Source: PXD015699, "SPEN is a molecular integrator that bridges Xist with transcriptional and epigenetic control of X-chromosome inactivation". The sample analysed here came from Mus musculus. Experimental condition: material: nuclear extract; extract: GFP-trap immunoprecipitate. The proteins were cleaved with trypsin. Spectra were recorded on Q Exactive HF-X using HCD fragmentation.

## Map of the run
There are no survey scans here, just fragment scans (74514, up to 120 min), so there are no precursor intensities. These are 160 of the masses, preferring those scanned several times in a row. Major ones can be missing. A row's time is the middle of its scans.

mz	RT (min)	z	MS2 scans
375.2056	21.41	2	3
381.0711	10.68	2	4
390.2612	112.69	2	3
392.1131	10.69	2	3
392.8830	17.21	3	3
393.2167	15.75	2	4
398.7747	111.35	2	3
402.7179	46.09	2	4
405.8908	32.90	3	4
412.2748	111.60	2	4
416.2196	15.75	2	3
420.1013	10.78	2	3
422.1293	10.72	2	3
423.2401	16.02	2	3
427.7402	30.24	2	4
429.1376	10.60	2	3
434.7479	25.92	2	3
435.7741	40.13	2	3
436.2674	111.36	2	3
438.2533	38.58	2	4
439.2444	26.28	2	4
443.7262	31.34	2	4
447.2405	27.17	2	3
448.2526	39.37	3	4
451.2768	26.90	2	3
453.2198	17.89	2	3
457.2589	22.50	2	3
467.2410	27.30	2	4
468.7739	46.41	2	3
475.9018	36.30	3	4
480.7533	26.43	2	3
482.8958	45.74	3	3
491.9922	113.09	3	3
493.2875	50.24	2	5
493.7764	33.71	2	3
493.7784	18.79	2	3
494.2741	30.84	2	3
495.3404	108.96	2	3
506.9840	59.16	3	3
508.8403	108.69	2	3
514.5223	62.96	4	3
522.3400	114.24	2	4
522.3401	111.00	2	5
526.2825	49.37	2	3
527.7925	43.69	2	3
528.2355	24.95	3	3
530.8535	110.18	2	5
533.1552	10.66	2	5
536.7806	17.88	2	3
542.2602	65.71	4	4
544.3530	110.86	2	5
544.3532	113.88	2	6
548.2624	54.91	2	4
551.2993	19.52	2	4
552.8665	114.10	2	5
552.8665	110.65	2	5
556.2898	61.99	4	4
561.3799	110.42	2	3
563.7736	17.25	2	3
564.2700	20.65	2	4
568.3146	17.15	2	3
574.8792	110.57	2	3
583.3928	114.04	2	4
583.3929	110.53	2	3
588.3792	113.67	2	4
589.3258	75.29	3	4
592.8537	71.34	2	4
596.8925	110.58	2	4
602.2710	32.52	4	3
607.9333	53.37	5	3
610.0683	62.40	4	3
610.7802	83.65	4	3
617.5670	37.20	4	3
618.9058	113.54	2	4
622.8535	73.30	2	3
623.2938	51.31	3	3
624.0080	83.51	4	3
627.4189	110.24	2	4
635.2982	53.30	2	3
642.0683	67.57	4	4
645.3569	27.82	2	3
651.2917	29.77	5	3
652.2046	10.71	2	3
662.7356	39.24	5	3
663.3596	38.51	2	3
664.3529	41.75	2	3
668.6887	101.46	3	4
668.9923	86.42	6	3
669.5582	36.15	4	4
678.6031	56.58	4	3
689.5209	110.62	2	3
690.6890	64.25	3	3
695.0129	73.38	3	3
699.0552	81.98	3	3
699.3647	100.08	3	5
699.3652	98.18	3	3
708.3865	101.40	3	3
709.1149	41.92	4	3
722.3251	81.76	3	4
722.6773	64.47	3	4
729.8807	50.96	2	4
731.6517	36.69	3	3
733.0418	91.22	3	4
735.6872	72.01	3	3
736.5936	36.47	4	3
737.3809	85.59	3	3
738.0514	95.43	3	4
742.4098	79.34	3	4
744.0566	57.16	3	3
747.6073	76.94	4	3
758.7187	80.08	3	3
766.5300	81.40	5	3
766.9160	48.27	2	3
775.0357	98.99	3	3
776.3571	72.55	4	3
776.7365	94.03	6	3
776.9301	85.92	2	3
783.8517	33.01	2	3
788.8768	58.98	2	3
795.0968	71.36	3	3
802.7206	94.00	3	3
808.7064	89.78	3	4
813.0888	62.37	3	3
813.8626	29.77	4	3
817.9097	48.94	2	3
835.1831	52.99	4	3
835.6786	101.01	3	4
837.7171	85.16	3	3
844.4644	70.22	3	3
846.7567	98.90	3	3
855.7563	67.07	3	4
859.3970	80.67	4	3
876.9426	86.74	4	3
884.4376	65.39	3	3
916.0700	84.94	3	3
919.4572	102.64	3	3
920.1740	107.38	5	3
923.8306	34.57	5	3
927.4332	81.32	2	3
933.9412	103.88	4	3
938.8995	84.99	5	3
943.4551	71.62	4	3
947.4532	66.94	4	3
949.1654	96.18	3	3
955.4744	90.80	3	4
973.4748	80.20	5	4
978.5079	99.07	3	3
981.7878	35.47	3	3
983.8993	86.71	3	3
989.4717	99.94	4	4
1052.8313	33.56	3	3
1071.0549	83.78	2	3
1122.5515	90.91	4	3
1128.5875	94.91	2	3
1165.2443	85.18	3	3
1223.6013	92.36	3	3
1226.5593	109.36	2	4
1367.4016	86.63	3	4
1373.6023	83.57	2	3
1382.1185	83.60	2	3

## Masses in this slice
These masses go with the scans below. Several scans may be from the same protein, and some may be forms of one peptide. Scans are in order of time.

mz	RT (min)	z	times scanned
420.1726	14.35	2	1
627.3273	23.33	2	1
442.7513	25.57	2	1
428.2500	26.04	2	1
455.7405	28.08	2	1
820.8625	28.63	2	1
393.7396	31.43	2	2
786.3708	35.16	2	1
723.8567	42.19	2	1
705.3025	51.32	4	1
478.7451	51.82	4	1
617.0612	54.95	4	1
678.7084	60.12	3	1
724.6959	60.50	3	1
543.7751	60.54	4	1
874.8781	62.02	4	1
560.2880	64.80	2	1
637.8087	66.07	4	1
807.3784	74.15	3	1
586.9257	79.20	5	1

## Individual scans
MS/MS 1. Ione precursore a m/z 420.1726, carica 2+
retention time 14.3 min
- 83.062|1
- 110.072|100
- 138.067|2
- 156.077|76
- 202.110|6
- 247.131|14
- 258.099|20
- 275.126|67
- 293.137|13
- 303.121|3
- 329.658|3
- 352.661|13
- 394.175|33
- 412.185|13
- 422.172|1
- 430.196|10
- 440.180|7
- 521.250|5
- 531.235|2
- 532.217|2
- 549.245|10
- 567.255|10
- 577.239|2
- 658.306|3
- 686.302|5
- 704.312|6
Identified fragments: no ion series assigned
Assignment: no peptide assigned

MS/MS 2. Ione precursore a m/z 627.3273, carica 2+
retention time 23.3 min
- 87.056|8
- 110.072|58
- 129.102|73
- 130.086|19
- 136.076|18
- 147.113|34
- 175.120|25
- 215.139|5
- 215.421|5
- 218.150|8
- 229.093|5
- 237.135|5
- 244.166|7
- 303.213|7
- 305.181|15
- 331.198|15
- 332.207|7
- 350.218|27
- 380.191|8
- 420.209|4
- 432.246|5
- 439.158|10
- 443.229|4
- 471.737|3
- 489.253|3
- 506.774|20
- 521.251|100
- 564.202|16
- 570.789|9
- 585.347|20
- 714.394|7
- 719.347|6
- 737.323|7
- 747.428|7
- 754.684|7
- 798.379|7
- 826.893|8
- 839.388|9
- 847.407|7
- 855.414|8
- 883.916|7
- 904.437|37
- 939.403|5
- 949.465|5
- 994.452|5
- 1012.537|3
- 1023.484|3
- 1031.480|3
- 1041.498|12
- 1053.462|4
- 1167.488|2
Identified fragments: y1 +K = 147.113; y2 +A = 218.150; y3 +S = 305.181; y4 +D = 420.209; y8 = 847.407; y9 +G = 904.437; y10 +H = 1041.498; y10++ = 521.251; y11++ +V = 570.789; b3 +LVH = 350.218; b9 = 949.465; y1-H2O = 129.102; y1-NH3 = 130.086; y10-H2O = 1023.484; b3-H2O = 332.207; internal-VH = 237.135; immonium H = 110.072
Assignment: LVHGQEGLDSAK (prob. 0.99)
Source protein: Tyrosine--tRNA ligase, mitochondrial (Yars2, Q8BYL4)

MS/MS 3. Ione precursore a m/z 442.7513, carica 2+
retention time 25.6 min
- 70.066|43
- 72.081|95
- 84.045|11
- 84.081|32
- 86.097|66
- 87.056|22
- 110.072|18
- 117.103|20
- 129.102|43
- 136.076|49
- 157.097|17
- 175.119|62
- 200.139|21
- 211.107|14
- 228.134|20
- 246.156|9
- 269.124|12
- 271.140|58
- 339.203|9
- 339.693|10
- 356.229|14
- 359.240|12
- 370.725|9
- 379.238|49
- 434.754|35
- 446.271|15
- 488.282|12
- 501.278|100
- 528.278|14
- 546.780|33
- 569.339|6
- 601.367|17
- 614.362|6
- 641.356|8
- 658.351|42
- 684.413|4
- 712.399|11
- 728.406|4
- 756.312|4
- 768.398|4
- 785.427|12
Identified fragments: y1 +R = 175.119; y4 +PTQ = 501.278; y5 +I = 614.362; y6 +N = 728.406; y7 +G = 785.427; b2 +VG = 157.097; b3 +N = 271.140; y7-NH3 = 768.398; a2 = 129.102; internal-NI-CO = 200.139; internal-NI = 228.134; immonium P = 70.066; immonium V = 72.081; immonium Q-NH3 = 84.045; immonium L/I = 86.097; immonium N = 87.056
Assignment: VGNIPTQR (prob. 0.99)
Source protein: Zinc finger protein 106 (Znf106, O88466)

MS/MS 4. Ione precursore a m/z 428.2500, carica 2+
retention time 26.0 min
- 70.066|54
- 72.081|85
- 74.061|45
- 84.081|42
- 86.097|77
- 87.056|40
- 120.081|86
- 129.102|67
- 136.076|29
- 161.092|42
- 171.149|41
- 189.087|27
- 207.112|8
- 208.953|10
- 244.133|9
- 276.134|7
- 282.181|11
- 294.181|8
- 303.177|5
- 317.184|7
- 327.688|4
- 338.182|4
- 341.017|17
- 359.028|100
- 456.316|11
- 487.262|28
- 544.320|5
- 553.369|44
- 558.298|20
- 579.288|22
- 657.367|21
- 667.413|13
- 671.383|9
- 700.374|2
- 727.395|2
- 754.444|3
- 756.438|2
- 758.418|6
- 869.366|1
Identified fragments: y4 = 456.316; y5 +P = 553.369; y6 +N = 667.413; y7 +S = 754.444; b2 +TS = 189.087; y1-H2O = 129.102; a1 = 74.061; a2 = 161.092; internal-PPV = 294.181; immonium P = 70.066; immonium V = 72.081; immonium K-NH3 = 84.081; immonium L/I = 86.097; immonium N = 87.056
Assignment: TSNPPVIK (prob. 0.98)
Source protein: Zinc finger protein 106 (Znf106, O88466)

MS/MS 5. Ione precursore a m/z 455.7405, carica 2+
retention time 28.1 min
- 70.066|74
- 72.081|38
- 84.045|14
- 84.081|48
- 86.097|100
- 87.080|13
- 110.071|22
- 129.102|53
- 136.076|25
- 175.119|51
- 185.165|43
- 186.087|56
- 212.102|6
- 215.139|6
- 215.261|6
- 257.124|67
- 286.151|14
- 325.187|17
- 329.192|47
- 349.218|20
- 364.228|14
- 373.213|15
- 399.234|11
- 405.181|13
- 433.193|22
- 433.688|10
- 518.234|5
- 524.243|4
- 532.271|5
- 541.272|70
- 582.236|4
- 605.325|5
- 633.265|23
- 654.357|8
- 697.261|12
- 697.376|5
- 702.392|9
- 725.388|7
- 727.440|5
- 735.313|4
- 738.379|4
Identified fragments: y1 +R = 175.119; y3 +GP = 329.192; y5 +PD = 541.272; y6 +I = 654.357; y7 +A = 725.388; b2 +AN = 186.087; b3 +A = 257.124; y5-NH3 = 524.243; immonium P = 70.066; immonium L/I = 86.097
Assignment: ANAIPDGPR (prob. 0.99)
Source protein: Tyrosine--tRNA ligase, mitochondrial (Yars2, Q8BYL4)

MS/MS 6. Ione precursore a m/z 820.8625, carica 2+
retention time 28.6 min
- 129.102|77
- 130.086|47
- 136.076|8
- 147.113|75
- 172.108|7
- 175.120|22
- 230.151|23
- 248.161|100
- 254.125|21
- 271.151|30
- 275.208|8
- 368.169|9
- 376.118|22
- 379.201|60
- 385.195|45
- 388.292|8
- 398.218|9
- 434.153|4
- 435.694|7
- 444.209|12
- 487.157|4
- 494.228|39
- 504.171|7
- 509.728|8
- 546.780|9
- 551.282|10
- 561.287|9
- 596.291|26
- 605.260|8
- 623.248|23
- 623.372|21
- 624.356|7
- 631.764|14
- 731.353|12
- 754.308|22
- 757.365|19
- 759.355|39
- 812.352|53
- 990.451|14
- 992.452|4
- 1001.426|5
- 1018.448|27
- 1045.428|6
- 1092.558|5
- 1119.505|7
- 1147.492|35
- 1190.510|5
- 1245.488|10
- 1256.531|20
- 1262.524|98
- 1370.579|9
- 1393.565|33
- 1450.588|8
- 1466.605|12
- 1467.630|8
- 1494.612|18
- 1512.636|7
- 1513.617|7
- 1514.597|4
Identified fragments: y1 +K = 147.113; y2 +T = 248.161; y3 +M = 379.201; y4 +D = 494.228; y6 +ME = 754.308; y8 +YQ = 1045.428; y10 +PN = 1256.531; y11 +N = 1370.579; b2 +NR = 271.151; b3 +N = 385.195; b5 +PN = 596.291; b6 +Y = 759.355; b7++ +Q = 444.209; b8 +M = 1018.448; b8++ = 509.728; b9 +E = 1147.492; b10 +D = 1262.524; b10++ = 631.764; b11 +M = 1393.565; b12 +T = 1494.612; y1-H2O = 129.102; y1-NH3 = 130.086; y2-H2O = 230.151; y5-H2O = 605.260; b2-NH3 = 254.125; b3-NH3 = 368.169; b7-NH3++ = 435.694; b8-NH3 = 1001.426; b10-NH3 = 1245.488; b10-NH3++ = 623.248; a9 = 1119.505; parent-NH3++ = 812.352; internal-MED = 376.118; immonium Y = 136.076
Assignment: NRNPNYQMEDMTK (prob. 0.99)
Source protein: Zinc finger protein 106 (Znf106, O88466)

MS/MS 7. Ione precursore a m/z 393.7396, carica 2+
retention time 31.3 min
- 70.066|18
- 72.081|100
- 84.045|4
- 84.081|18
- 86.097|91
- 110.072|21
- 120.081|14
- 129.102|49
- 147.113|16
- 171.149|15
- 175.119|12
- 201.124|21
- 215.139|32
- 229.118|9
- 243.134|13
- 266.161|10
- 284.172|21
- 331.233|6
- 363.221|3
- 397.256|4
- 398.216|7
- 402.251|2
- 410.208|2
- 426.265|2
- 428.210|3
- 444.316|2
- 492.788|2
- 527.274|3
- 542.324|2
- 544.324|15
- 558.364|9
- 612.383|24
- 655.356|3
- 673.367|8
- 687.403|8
Identified fragments: y1 +K = 147.113; y3 +AL = 331.233; y4 +L = 444.316; y5 +N = 558.364; y6 +E = 687.403; b2 +VE = 229.118; y1-H2O = 129.102; a2 = 201.124; internal-ENLA = 428.210; immonium V = 72.081; immonium E-H2O = 84.045; immonium K-NH3 = 84.081; immonium L/I = 86.097
Assignment: VENLALK (prob. 0.99)
Source protein: Transcription initiation factor TFIID subunit 7 (Taf7, Q9R1C0)

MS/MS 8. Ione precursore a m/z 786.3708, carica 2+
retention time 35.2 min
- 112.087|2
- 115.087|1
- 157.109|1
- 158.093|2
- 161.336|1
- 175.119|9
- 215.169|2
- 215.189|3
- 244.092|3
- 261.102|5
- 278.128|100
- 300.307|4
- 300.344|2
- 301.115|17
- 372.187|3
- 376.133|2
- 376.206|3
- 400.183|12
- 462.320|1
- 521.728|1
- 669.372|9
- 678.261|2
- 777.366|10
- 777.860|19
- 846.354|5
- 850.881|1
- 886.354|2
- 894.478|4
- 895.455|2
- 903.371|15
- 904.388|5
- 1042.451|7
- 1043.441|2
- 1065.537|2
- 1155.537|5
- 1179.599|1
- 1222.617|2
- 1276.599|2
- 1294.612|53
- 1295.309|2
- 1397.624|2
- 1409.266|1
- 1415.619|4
Identified fragments: y1 +R = 175.119; y2 +C = 278.128; y6 = 678.261; y8 +PA = 846.354; y9 +G = 903.371; b3 +[Acetyl]-SGG = 244.092; b4 +G = 301.115; b5 +V = 400.183; b7 +IR = 669.372; b10 +GPA = 894.478; b12 +GN = 1065.537; b13 +N = 1179.599; b14 +D = 1294.612; b15 +C = 1397.624; y1-H2O = 157.109; y1-NH3 = 158.093; y2-NH3 = 261.102; y3-NH3 = 376.133; y9-NH3 = 886.354; y10-NH3 = 1042.451; y10-NH3++ = 521.728; y11-NH3 = 1155.537; b14-H2O = 1276.599; a5 = 372.187; parent-H2O++ = 777.366; parent-NH3++ = 777.860; immonium R-NH3 = 112.087
Assignment: [Acetyl]-SGGGVIRGPAGNNDCR (prob. 0.99)
Source protein: Serine/arginine-rich splicing factor 1 (Srsf1, Q6PDM2)

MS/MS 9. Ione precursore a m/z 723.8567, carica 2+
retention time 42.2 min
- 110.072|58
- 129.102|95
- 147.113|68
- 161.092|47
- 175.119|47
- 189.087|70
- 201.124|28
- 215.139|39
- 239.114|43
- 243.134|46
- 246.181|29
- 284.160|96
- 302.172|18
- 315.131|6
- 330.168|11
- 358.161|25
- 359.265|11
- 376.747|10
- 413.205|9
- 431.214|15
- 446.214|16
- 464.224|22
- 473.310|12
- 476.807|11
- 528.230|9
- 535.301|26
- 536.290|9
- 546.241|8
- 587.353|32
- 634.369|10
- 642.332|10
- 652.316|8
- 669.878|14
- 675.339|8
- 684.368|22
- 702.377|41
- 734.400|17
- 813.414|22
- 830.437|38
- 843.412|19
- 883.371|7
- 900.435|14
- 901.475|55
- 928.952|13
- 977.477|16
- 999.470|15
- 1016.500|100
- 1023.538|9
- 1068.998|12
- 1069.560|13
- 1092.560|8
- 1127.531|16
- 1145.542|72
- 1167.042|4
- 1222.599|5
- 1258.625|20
Identified fragments: y1 +K = 147.113; y2 +V = 246.181; y3 +L = 359.265; y4 +N = 473.310; y5 +N = 587.353; y6 +D = 702.377; y7 +Q = 830.437; y8 +A = 901.475; y9 +D = 1016.500; y10 +E = 1145.542; y11 +L = 1258.625; b2 +TS = 189.087; b3 +L = 302.172; b4 +E = 431.214; b5 +D = 546.241; y1-H2O = 129.102; y6-H2O = 684.368; y7-NH3 = 813.414; y9-NH3 = 999.470; y10-H2O = 1127.531; b3-H2O = 284.160; b4-H2O = 413.205; b5-H2O = 528.230; a2 = 161.092; internal-SL = 201.124; internal-LE-CO = 215.139; internal-LE = 243.134; internal-DAQ = 315.131; internal-SLE = 330.168; internal-LED = 358.161
Assignment: TSLEDAQDNNLVK (prob. 0.99)
Source protein: Zinc finger protein 106 (Znf106, O88466)

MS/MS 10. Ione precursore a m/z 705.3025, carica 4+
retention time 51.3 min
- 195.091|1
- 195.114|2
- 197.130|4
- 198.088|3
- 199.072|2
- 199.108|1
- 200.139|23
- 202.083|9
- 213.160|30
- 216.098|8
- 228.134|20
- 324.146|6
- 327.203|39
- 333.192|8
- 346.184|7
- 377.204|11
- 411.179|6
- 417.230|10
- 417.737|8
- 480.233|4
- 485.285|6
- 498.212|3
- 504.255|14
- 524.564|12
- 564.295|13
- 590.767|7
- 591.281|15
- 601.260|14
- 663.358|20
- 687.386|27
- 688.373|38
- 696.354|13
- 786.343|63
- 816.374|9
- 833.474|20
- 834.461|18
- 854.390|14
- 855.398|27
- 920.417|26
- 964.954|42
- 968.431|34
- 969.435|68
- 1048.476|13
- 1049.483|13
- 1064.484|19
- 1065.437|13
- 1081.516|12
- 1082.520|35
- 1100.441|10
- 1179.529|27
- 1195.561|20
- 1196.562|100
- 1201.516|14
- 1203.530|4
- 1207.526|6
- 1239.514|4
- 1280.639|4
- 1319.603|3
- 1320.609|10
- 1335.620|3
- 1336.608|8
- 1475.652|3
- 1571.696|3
Identified fragments: y2 +WK = 333.192; y4 +GN = 504.255; y10 = 1201.516; y10++ = 601.260; y13++ +PSW = 786.343; y13+++ = 524.564; b2 +NS = 202.083; b11 = 1100.441
Assignment: NSSWHSEGTGGFPSWHMNNSNGNWK (prob. 0.90)
Source protein: Zinc finger protein 106 (Znf106, O88466)

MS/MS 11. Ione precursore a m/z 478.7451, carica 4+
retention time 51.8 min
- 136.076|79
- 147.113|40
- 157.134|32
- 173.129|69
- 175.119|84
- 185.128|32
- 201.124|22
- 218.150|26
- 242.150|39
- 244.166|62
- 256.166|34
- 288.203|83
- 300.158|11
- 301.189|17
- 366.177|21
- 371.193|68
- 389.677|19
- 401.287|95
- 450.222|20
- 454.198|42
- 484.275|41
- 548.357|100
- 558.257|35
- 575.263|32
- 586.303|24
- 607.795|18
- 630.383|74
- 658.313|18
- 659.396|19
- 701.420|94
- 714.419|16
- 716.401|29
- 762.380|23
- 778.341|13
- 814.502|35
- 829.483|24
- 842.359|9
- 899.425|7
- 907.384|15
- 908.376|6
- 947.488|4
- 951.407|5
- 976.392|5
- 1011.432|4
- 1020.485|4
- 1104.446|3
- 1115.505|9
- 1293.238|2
Identified fragments: y1 +R = 175.119; y2 +L = 288.203; y3 +I = 401.287; y4 +F = 548.357; b7 = 778.341; b7++ = 389.677; b8 +E = 907.384; b8++ = 454.198; b9 +L = 1020.485; b10++ +E = 575.263; y5-NH3 = 659.396
Assignment: NKDDAPHELESQFILR (prob. 0.99)
Source protein: Transcription initiation factor TFIID subunit 7 (Taf7, Q9R1C0)
Likely co-fragmented peptide: AALAIDAIAK, charge 2, m/z 478.79; its peaks: y1 = 147.113; y2 = 218.150; b3 = 256.166; y6 = 630.383; y7 = 701.420; y8 = 814.502

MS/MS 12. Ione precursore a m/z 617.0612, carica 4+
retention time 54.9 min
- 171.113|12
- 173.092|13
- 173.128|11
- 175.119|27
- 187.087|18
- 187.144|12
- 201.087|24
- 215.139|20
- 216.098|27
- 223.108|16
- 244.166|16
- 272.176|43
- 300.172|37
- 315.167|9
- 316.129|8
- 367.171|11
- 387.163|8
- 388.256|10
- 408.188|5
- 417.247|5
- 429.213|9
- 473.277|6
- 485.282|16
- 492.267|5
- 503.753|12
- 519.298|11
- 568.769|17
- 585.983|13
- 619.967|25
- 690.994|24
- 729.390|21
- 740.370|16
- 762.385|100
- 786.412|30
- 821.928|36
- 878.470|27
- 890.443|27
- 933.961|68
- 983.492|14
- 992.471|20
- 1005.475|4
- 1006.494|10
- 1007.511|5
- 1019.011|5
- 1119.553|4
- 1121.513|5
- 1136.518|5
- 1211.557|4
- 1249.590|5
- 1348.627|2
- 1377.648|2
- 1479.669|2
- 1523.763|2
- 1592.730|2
Identified fragments: y3 +IQK = 388.256; y4 +M = 519.298; y13 = 1523.763; y13++ = 762.385; y16++ +GAQ = 890.443; y17++ +S = 933.961; y18++ +V = 983.492; y19++ +A = 1019.011; b2 +LW = 300.172; b3 +E = 429.213; a2 = 272.176; internal-SGA = 216.098; internal-AVSG = 315.167
Assignment: LWEAVSGAQPAGREEVEHMIQK (prob. 0.90)
Source protein: Zinc finger protein 346 (Znf346, Q9R0B7)

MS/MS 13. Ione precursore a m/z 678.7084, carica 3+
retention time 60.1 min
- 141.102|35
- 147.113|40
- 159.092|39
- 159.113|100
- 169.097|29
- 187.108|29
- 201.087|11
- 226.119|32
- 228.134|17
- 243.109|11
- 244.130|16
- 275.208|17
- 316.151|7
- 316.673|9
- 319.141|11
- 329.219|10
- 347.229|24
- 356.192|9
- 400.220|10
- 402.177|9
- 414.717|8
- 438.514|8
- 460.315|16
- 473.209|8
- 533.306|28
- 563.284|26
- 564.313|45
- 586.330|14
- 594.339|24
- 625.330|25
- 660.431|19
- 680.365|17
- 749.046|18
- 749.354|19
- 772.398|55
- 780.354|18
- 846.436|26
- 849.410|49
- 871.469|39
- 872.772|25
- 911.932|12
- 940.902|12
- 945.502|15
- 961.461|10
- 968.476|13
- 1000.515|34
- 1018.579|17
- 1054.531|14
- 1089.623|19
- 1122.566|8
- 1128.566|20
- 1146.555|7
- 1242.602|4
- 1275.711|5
Identified fragments: y1 +K = 147.113; y3 +SI = 347.229; y4 +I = 460.315; y6 +TV = 660.431; y9 +ETQ = 1018.579; y10 +A = 1089.623; y12 +SV = 1275.711; b5 = 563.284; b8 +PVS = 846.436; b9 +V = 945.502; y3-H2O = 329.219; y11-NH3++ = 586.330; b8-H2O++ = 414.717; b11-NH3 = 1128.566; internal-KDGV = 400.220
Assignment: YKDGVPVSVAETQTVISIK (prob. 0.99)
Source protein: Zinc finger protein 106 (Znf106, O88466)

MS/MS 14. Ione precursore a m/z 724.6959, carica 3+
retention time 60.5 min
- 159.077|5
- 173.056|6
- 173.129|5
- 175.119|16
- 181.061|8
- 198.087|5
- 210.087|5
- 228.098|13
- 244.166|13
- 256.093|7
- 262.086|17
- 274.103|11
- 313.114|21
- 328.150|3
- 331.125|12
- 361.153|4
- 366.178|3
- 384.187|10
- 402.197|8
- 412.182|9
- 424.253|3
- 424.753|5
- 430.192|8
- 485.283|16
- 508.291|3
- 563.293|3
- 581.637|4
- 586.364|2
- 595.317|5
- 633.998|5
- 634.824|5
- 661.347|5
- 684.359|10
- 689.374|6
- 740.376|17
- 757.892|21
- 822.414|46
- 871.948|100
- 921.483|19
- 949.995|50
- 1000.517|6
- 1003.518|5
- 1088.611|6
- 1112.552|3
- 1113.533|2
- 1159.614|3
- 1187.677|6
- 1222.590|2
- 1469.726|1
Identified fragments: y1 +R = 175.119; y4 +YAV = 508.291; y6 +MT = 740.376; y10++ = 634.824; y11++ +V = 684.359; y12++ +F = 757.892; y13++ +E = 822.414; y14++ +V = 871.948; y15++ +V = 921.483; y16++ +G = 949.995; y17++ +T = 1000.517; b2 +DG = 173.056; b3 +T = 274.103; b4 +G = 331.125; b5 +V = 430.192; b3-H2O = 256.093; b4-H2O = 313.114; b5-H2O = 412.182; a5 = 402.197; internal-GT = 159.077
Assignment: DGTGVVEFVRKEDMTYAVR (prob. 0.99)
Source protein: Serine/arginine-rich splicing factor 1 (Srsf1, Q6PDM2)

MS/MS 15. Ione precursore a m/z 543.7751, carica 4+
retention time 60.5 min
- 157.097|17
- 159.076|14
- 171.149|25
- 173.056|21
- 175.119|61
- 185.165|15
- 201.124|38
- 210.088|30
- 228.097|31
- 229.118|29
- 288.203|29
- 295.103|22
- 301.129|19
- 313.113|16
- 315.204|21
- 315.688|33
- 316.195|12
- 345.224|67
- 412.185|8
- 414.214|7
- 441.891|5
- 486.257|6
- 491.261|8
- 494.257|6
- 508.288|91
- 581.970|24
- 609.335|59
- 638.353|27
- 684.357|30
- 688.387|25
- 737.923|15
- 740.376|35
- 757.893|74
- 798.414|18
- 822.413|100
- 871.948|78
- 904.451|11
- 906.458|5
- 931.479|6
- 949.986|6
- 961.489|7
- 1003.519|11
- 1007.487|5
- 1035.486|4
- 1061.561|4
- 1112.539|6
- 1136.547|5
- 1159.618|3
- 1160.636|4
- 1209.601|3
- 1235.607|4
The same neutral mass as scan 14, in a different charge state and at about the same time. Shared peaks include that scan's y1, y4, y6, y11++, y12++, y13++, y14++ and y16++.
Identified fragments: y1 +R = 175.119; y3 +AV = 345.224; y4 +Y = 508.288; y5 +T = 609.335; y6 +M = 740.376; y9 +KED = 1112.539; y11++ +VR = 684.357; y12++ +F = 757.893; y13++ +E = 822.413; y14++ +V = 871.948; y16++ +GV = 949.986; b2 +DG = 173.056; y4-NH3 = 491.261; b4-H2O = 313.113; b5-H2O = 412.185; internal-GV = 157.097; internal-GT = 159.076; internal-VE-CO = 201.124; internal-VE = 229.118
Assignment: DGTGVVEFVRKEDMTYAVR (prob. 0.99)
Source protein: Serine/arginine-rich splicing factor 1 (Srsf1, Q6PDM2)

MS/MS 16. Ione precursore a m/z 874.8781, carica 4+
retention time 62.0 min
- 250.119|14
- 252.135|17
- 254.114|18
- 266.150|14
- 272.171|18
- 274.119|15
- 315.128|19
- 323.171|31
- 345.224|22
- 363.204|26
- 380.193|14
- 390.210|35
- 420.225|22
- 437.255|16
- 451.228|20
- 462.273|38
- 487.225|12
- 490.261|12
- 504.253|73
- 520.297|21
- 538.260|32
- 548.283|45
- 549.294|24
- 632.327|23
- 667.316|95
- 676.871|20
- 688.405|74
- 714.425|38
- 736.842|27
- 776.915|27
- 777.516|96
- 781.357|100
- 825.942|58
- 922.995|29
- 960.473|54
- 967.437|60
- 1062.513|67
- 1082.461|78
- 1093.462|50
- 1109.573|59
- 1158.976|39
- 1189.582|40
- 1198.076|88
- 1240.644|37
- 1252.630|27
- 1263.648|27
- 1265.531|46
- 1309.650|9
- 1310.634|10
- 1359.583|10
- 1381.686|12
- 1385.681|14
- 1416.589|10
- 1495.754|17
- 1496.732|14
Identified fragments: y4 = 390.210; y5 +N = 504.253; y6 +Y = 667.316; y7 +N = 781.357; y8 +W = 967.437; y9 +D = 1082.461; b24++ = 1265.531; y5-NH3 = 487.225; b4-H2O = 315.128; internal-TWFL = 548.283
Assignment: GSSTWFLNHSNSGGGWHSNNGMVDWNYNGTGR (prob. 0.60)
Source protein: Zinc finger protein 106 (Znf106, O88466), if the peptide is right

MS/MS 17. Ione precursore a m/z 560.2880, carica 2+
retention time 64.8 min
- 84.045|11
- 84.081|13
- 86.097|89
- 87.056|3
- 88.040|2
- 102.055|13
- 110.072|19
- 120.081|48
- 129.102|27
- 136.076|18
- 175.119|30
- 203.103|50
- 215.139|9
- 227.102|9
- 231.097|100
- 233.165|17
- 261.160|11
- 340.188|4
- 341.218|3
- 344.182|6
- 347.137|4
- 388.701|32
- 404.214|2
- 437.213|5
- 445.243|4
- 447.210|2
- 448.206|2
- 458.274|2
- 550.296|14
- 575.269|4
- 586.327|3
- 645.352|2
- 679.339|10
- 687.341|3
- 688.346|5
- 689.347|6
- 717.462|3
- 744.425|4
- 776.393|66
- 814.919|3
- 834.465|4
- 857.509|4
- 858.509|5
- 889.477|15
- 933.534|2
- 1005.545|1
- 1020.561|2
Identified fragments: y1 +R = 175.119; y3 +FD = 437.213; y4 +L = 550.296; y5 +E = 679.339; y6 +P = 776.393; y6++ = 388.701; y7 +L = 889.477; y7++ = 445.243; b2 +TE = 231.097; b3 +L = 344.182; a2 = 203.103; internal-PE = 227.102; internal-ELP = 340.188; immonium E-H2O = 84.045; immonium L/I = 86.097; immonium D = 88.040; immonium E = 102.055; immonium F = 120.081
Assignment: TELPELFDR (prob. 0.99)
Source protein: Tyrosine--tRNA ligase, mitochondrial (Yars2, Q8BYL4)
Likely co-fragmented peptide: LFLVQLQEK, charge 2, m/z 559.33; its peaks: b2 = 261.160; y3 = 404.214; y5 = 645.352; y6 = 744.425; y7 = 857.509

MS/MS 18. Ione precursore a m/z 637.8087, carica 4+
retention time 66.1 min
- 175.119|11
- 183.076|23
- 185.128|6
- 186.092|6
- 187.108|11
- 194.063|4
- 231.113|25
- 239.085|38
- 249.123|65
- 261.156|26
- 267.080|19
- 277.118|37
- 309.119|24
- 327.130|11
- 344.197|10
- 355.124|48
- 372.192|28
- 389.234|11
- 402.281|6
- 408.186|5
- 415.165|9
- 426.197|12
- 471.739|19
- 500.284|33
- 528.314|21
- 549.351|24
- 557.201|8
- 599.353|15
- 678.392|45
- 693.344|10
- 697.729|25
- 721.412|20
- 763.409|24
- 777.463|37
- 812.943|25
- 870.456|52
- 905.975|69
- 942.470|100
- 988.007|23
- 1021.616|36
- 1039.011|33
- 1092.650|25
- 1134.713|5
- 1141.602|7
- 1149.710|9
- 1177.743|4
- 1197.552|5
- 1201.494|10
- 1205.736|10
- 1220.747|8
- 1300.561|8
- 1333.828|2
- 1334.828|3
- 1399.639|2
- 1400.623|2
Identified fragments: y3 +VRK = 402.281; y4 +F = 549.351; y5 +E = 678.392; y6 +V = 777.463; y6++ = 389.234; y13++ = 763.409; y14++ +V = 812.943; y15++ +D = 870.456; y16++ +A = 905.975; y18++ +CY = 1039.011; b2-H2O = 183.076; b4-H2O = 355.124; b6-H2O = 557.201
Assignment: EAGDVCYADVYRDGTGVVEFVRK (prob. 0.90)
Source protein: Serine/arginine-rich splicing factor 1 (Srsf1, Q6PDM2)
Likely co-fragmented peptide: EFLAGAARPGLLTLAKPMDAPAVNK, charge 4, m/z 638.61; its peaks: y2 = 261.156; b2 = 277.118; y5 = 528.314; y6 = 599.353; y9 = 942.470; y11 = 1141.602

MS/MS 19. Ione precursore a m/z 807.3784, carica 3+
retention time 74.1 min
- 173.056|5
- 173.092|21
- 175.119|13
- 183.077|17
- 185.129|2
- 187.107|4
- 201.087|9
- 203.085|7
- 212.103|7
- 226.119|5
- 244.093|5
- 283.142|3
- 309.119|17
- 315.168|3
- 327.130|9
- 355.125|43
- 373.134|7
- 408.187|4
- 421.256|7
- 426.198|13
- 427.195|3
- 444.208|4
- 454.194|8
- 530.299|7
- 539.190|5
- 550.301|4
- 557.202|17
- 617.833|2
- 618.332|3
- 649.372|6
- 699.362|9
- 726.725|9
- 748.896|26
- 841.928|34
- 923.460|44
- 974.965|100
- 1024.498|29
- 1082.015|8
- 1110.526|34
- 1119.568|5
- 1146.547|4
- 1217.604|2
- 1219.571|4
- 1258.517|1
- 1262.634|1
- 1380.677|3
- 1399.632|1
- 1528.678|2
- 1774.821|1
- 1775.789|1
Against scan 18, the neutral mass is about 128.09 Da lighter. Shifted by that mass, divided by the ion's charge: that scan's y4 to 421.256 (y3 here), y5 to 550.301 (y4 here), y6 to 649.372 (y5 here), y13++ to 699.362 (y12++ here), y14++ to 748.896 (y13++ here).
Identified fragments: y1 +R = 175.119; y3 +FV = 421.256; y4 +E = 550.301; y5 +V = 649.372; y11++ = 617.833; y12++ +Y = 699.362; y13++ +V = 748.896; y15++ +AD = 841.928; y16++ +Y = 923.460; y17++ +C = 974.965; y18++ +V = 1024.498; y19++ +D = 1082.015; y20++ +G = 1110.526; b2 +EA = 201.087; b4 +GD = 373.134; b2-H2O = 183.077; b4-H2O = 355.125; b5-H2O = 454.194; b6-H2O = 557.202; a2 = 173.092; internal-GD = 173.056; internal-VC = 203.085; internal-AGD = 244.093; internal-GTGV = 315.168; y11++ 13C = 618.332
Assignment: EAGDVCYADVYRDGTGVVEFVR (prob. 0.99)
Source protein: Serine/arginine-rich splicing factor 1 (Srsf1, Q6PDM2)

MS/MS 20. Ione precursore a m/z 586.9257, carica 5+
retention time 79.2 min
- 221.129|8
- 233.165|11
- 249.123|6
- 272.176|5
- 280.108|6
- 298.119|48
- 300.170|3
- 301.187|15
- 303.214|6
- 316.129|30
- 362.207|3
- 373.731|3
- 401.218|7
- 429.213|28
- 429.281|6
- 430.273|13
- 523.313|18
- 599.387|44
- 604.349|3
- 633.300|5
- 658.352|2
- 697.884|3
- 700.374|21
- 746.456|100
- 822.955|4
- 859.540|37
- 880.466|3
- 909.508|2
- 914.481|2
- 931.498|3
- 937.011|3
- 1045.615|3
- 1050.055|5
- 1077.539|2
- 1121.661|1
Identified fragments: y2 +KR = 303.214; y5 +EPE = 658.352; y11++ = 697.884; y13++ +HI = 822.955; y14++ +D = 880.466; y15++ +I = 937.011; y17++ +PE = 1050.055; y17+++ = 700.374; b3 +LFT = 362.207; b5-H2O = 604.349; a2 = 233.165
Assignment: LFTFLPLPEIDHIMQLHVKEPEKR (prob. 0.90)
Source protein: Tyrosine--tRNA ligase, mitochondrial (Yars2, Q8BYL4)

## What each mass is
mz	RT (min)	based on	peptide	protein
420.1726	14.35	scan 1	unassigned	-
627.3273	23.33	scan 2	LVHGQEGLDSAK	Yars2
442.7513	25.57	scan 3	VGNIPTQR	Znf106
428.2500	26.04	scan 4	TSNPPVIK	Znf106
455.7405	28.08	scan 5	ANAIPDGPR	Yars2
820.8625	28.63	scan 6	NRNPNYQMEDMTK	Znf106
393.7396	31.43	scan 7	VENLALK	Taf7
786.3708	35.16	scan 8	[Acetyl]-SGGGVIRGPAGNNDCR	Srsf1
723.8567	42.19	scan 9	TSLEDAQDNNLVK	Znf106
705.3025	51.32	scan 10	NSSWHSEGTGGFPSWHMNNSNGNWK	Znf106
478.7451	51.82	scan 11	NKDDAPHELESQFILR	Taf7
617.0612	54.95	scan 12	LWEAVSGAQPAGREEVEHMIQK	Znf346
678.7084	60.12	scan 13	YKDGVPVSVAETQTVISIK	Znf106
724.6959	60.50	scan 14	DGTGVVEFVRKEDMTYAVR	Srsf1
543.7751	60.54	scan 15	DGTGVVEFVRKEDMTYAVR	Srsf1
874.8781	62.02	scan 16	GSSTWFLNHSNSGGGWHSNNGMVDWNYNGTGR (uncertain)	Znf106, if the peptide is right
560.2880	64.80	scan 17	TELPELFDR	Yars2
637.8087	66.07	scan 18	EAGDVCYADVYRDGTGVVEFVRK	Srsf1
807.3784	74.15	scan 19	EAGDVCYADVYRDGTGVVEFVR	Srsf1
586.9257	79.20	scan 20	LFTFLPLPEIDHIMQLHVKEPEKR	Yars2

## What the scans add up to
- Scans 2, 5, 17 and 20: 4 peptides of Tyrosine--tRNA ligase, mitochondrial (Yars2, Q8BYL4). These scans cover residues 53-61, 315-338, 351-362 and 411-419 of its 472 residues.
- Scans 3, 4, 6, 9, 10 and 13: 6 peptides of Zinc finger protein 106 (Znf106, O88466). These scans cover residues 224-248, 271-283, 415-422, 688-700, 943-950 and 1491-1509 of its 1888 residues. Scan 16 may belong here too.
- Scans 7 and 11: 2 peptides of Transcription initiation factor TFIID subunit 7 (Taf7, Q9R1C0). These scans cover residues 4-19 and 301-307 of its 341 residues.
- Scans 8, 14, 15, 18 and 19: 4 peptides of Serine/arginine-rich splicing factor 1 (Srsf1, Q6PDM2). These scans cover residues 2-17 and 143-173 of its 248 residues.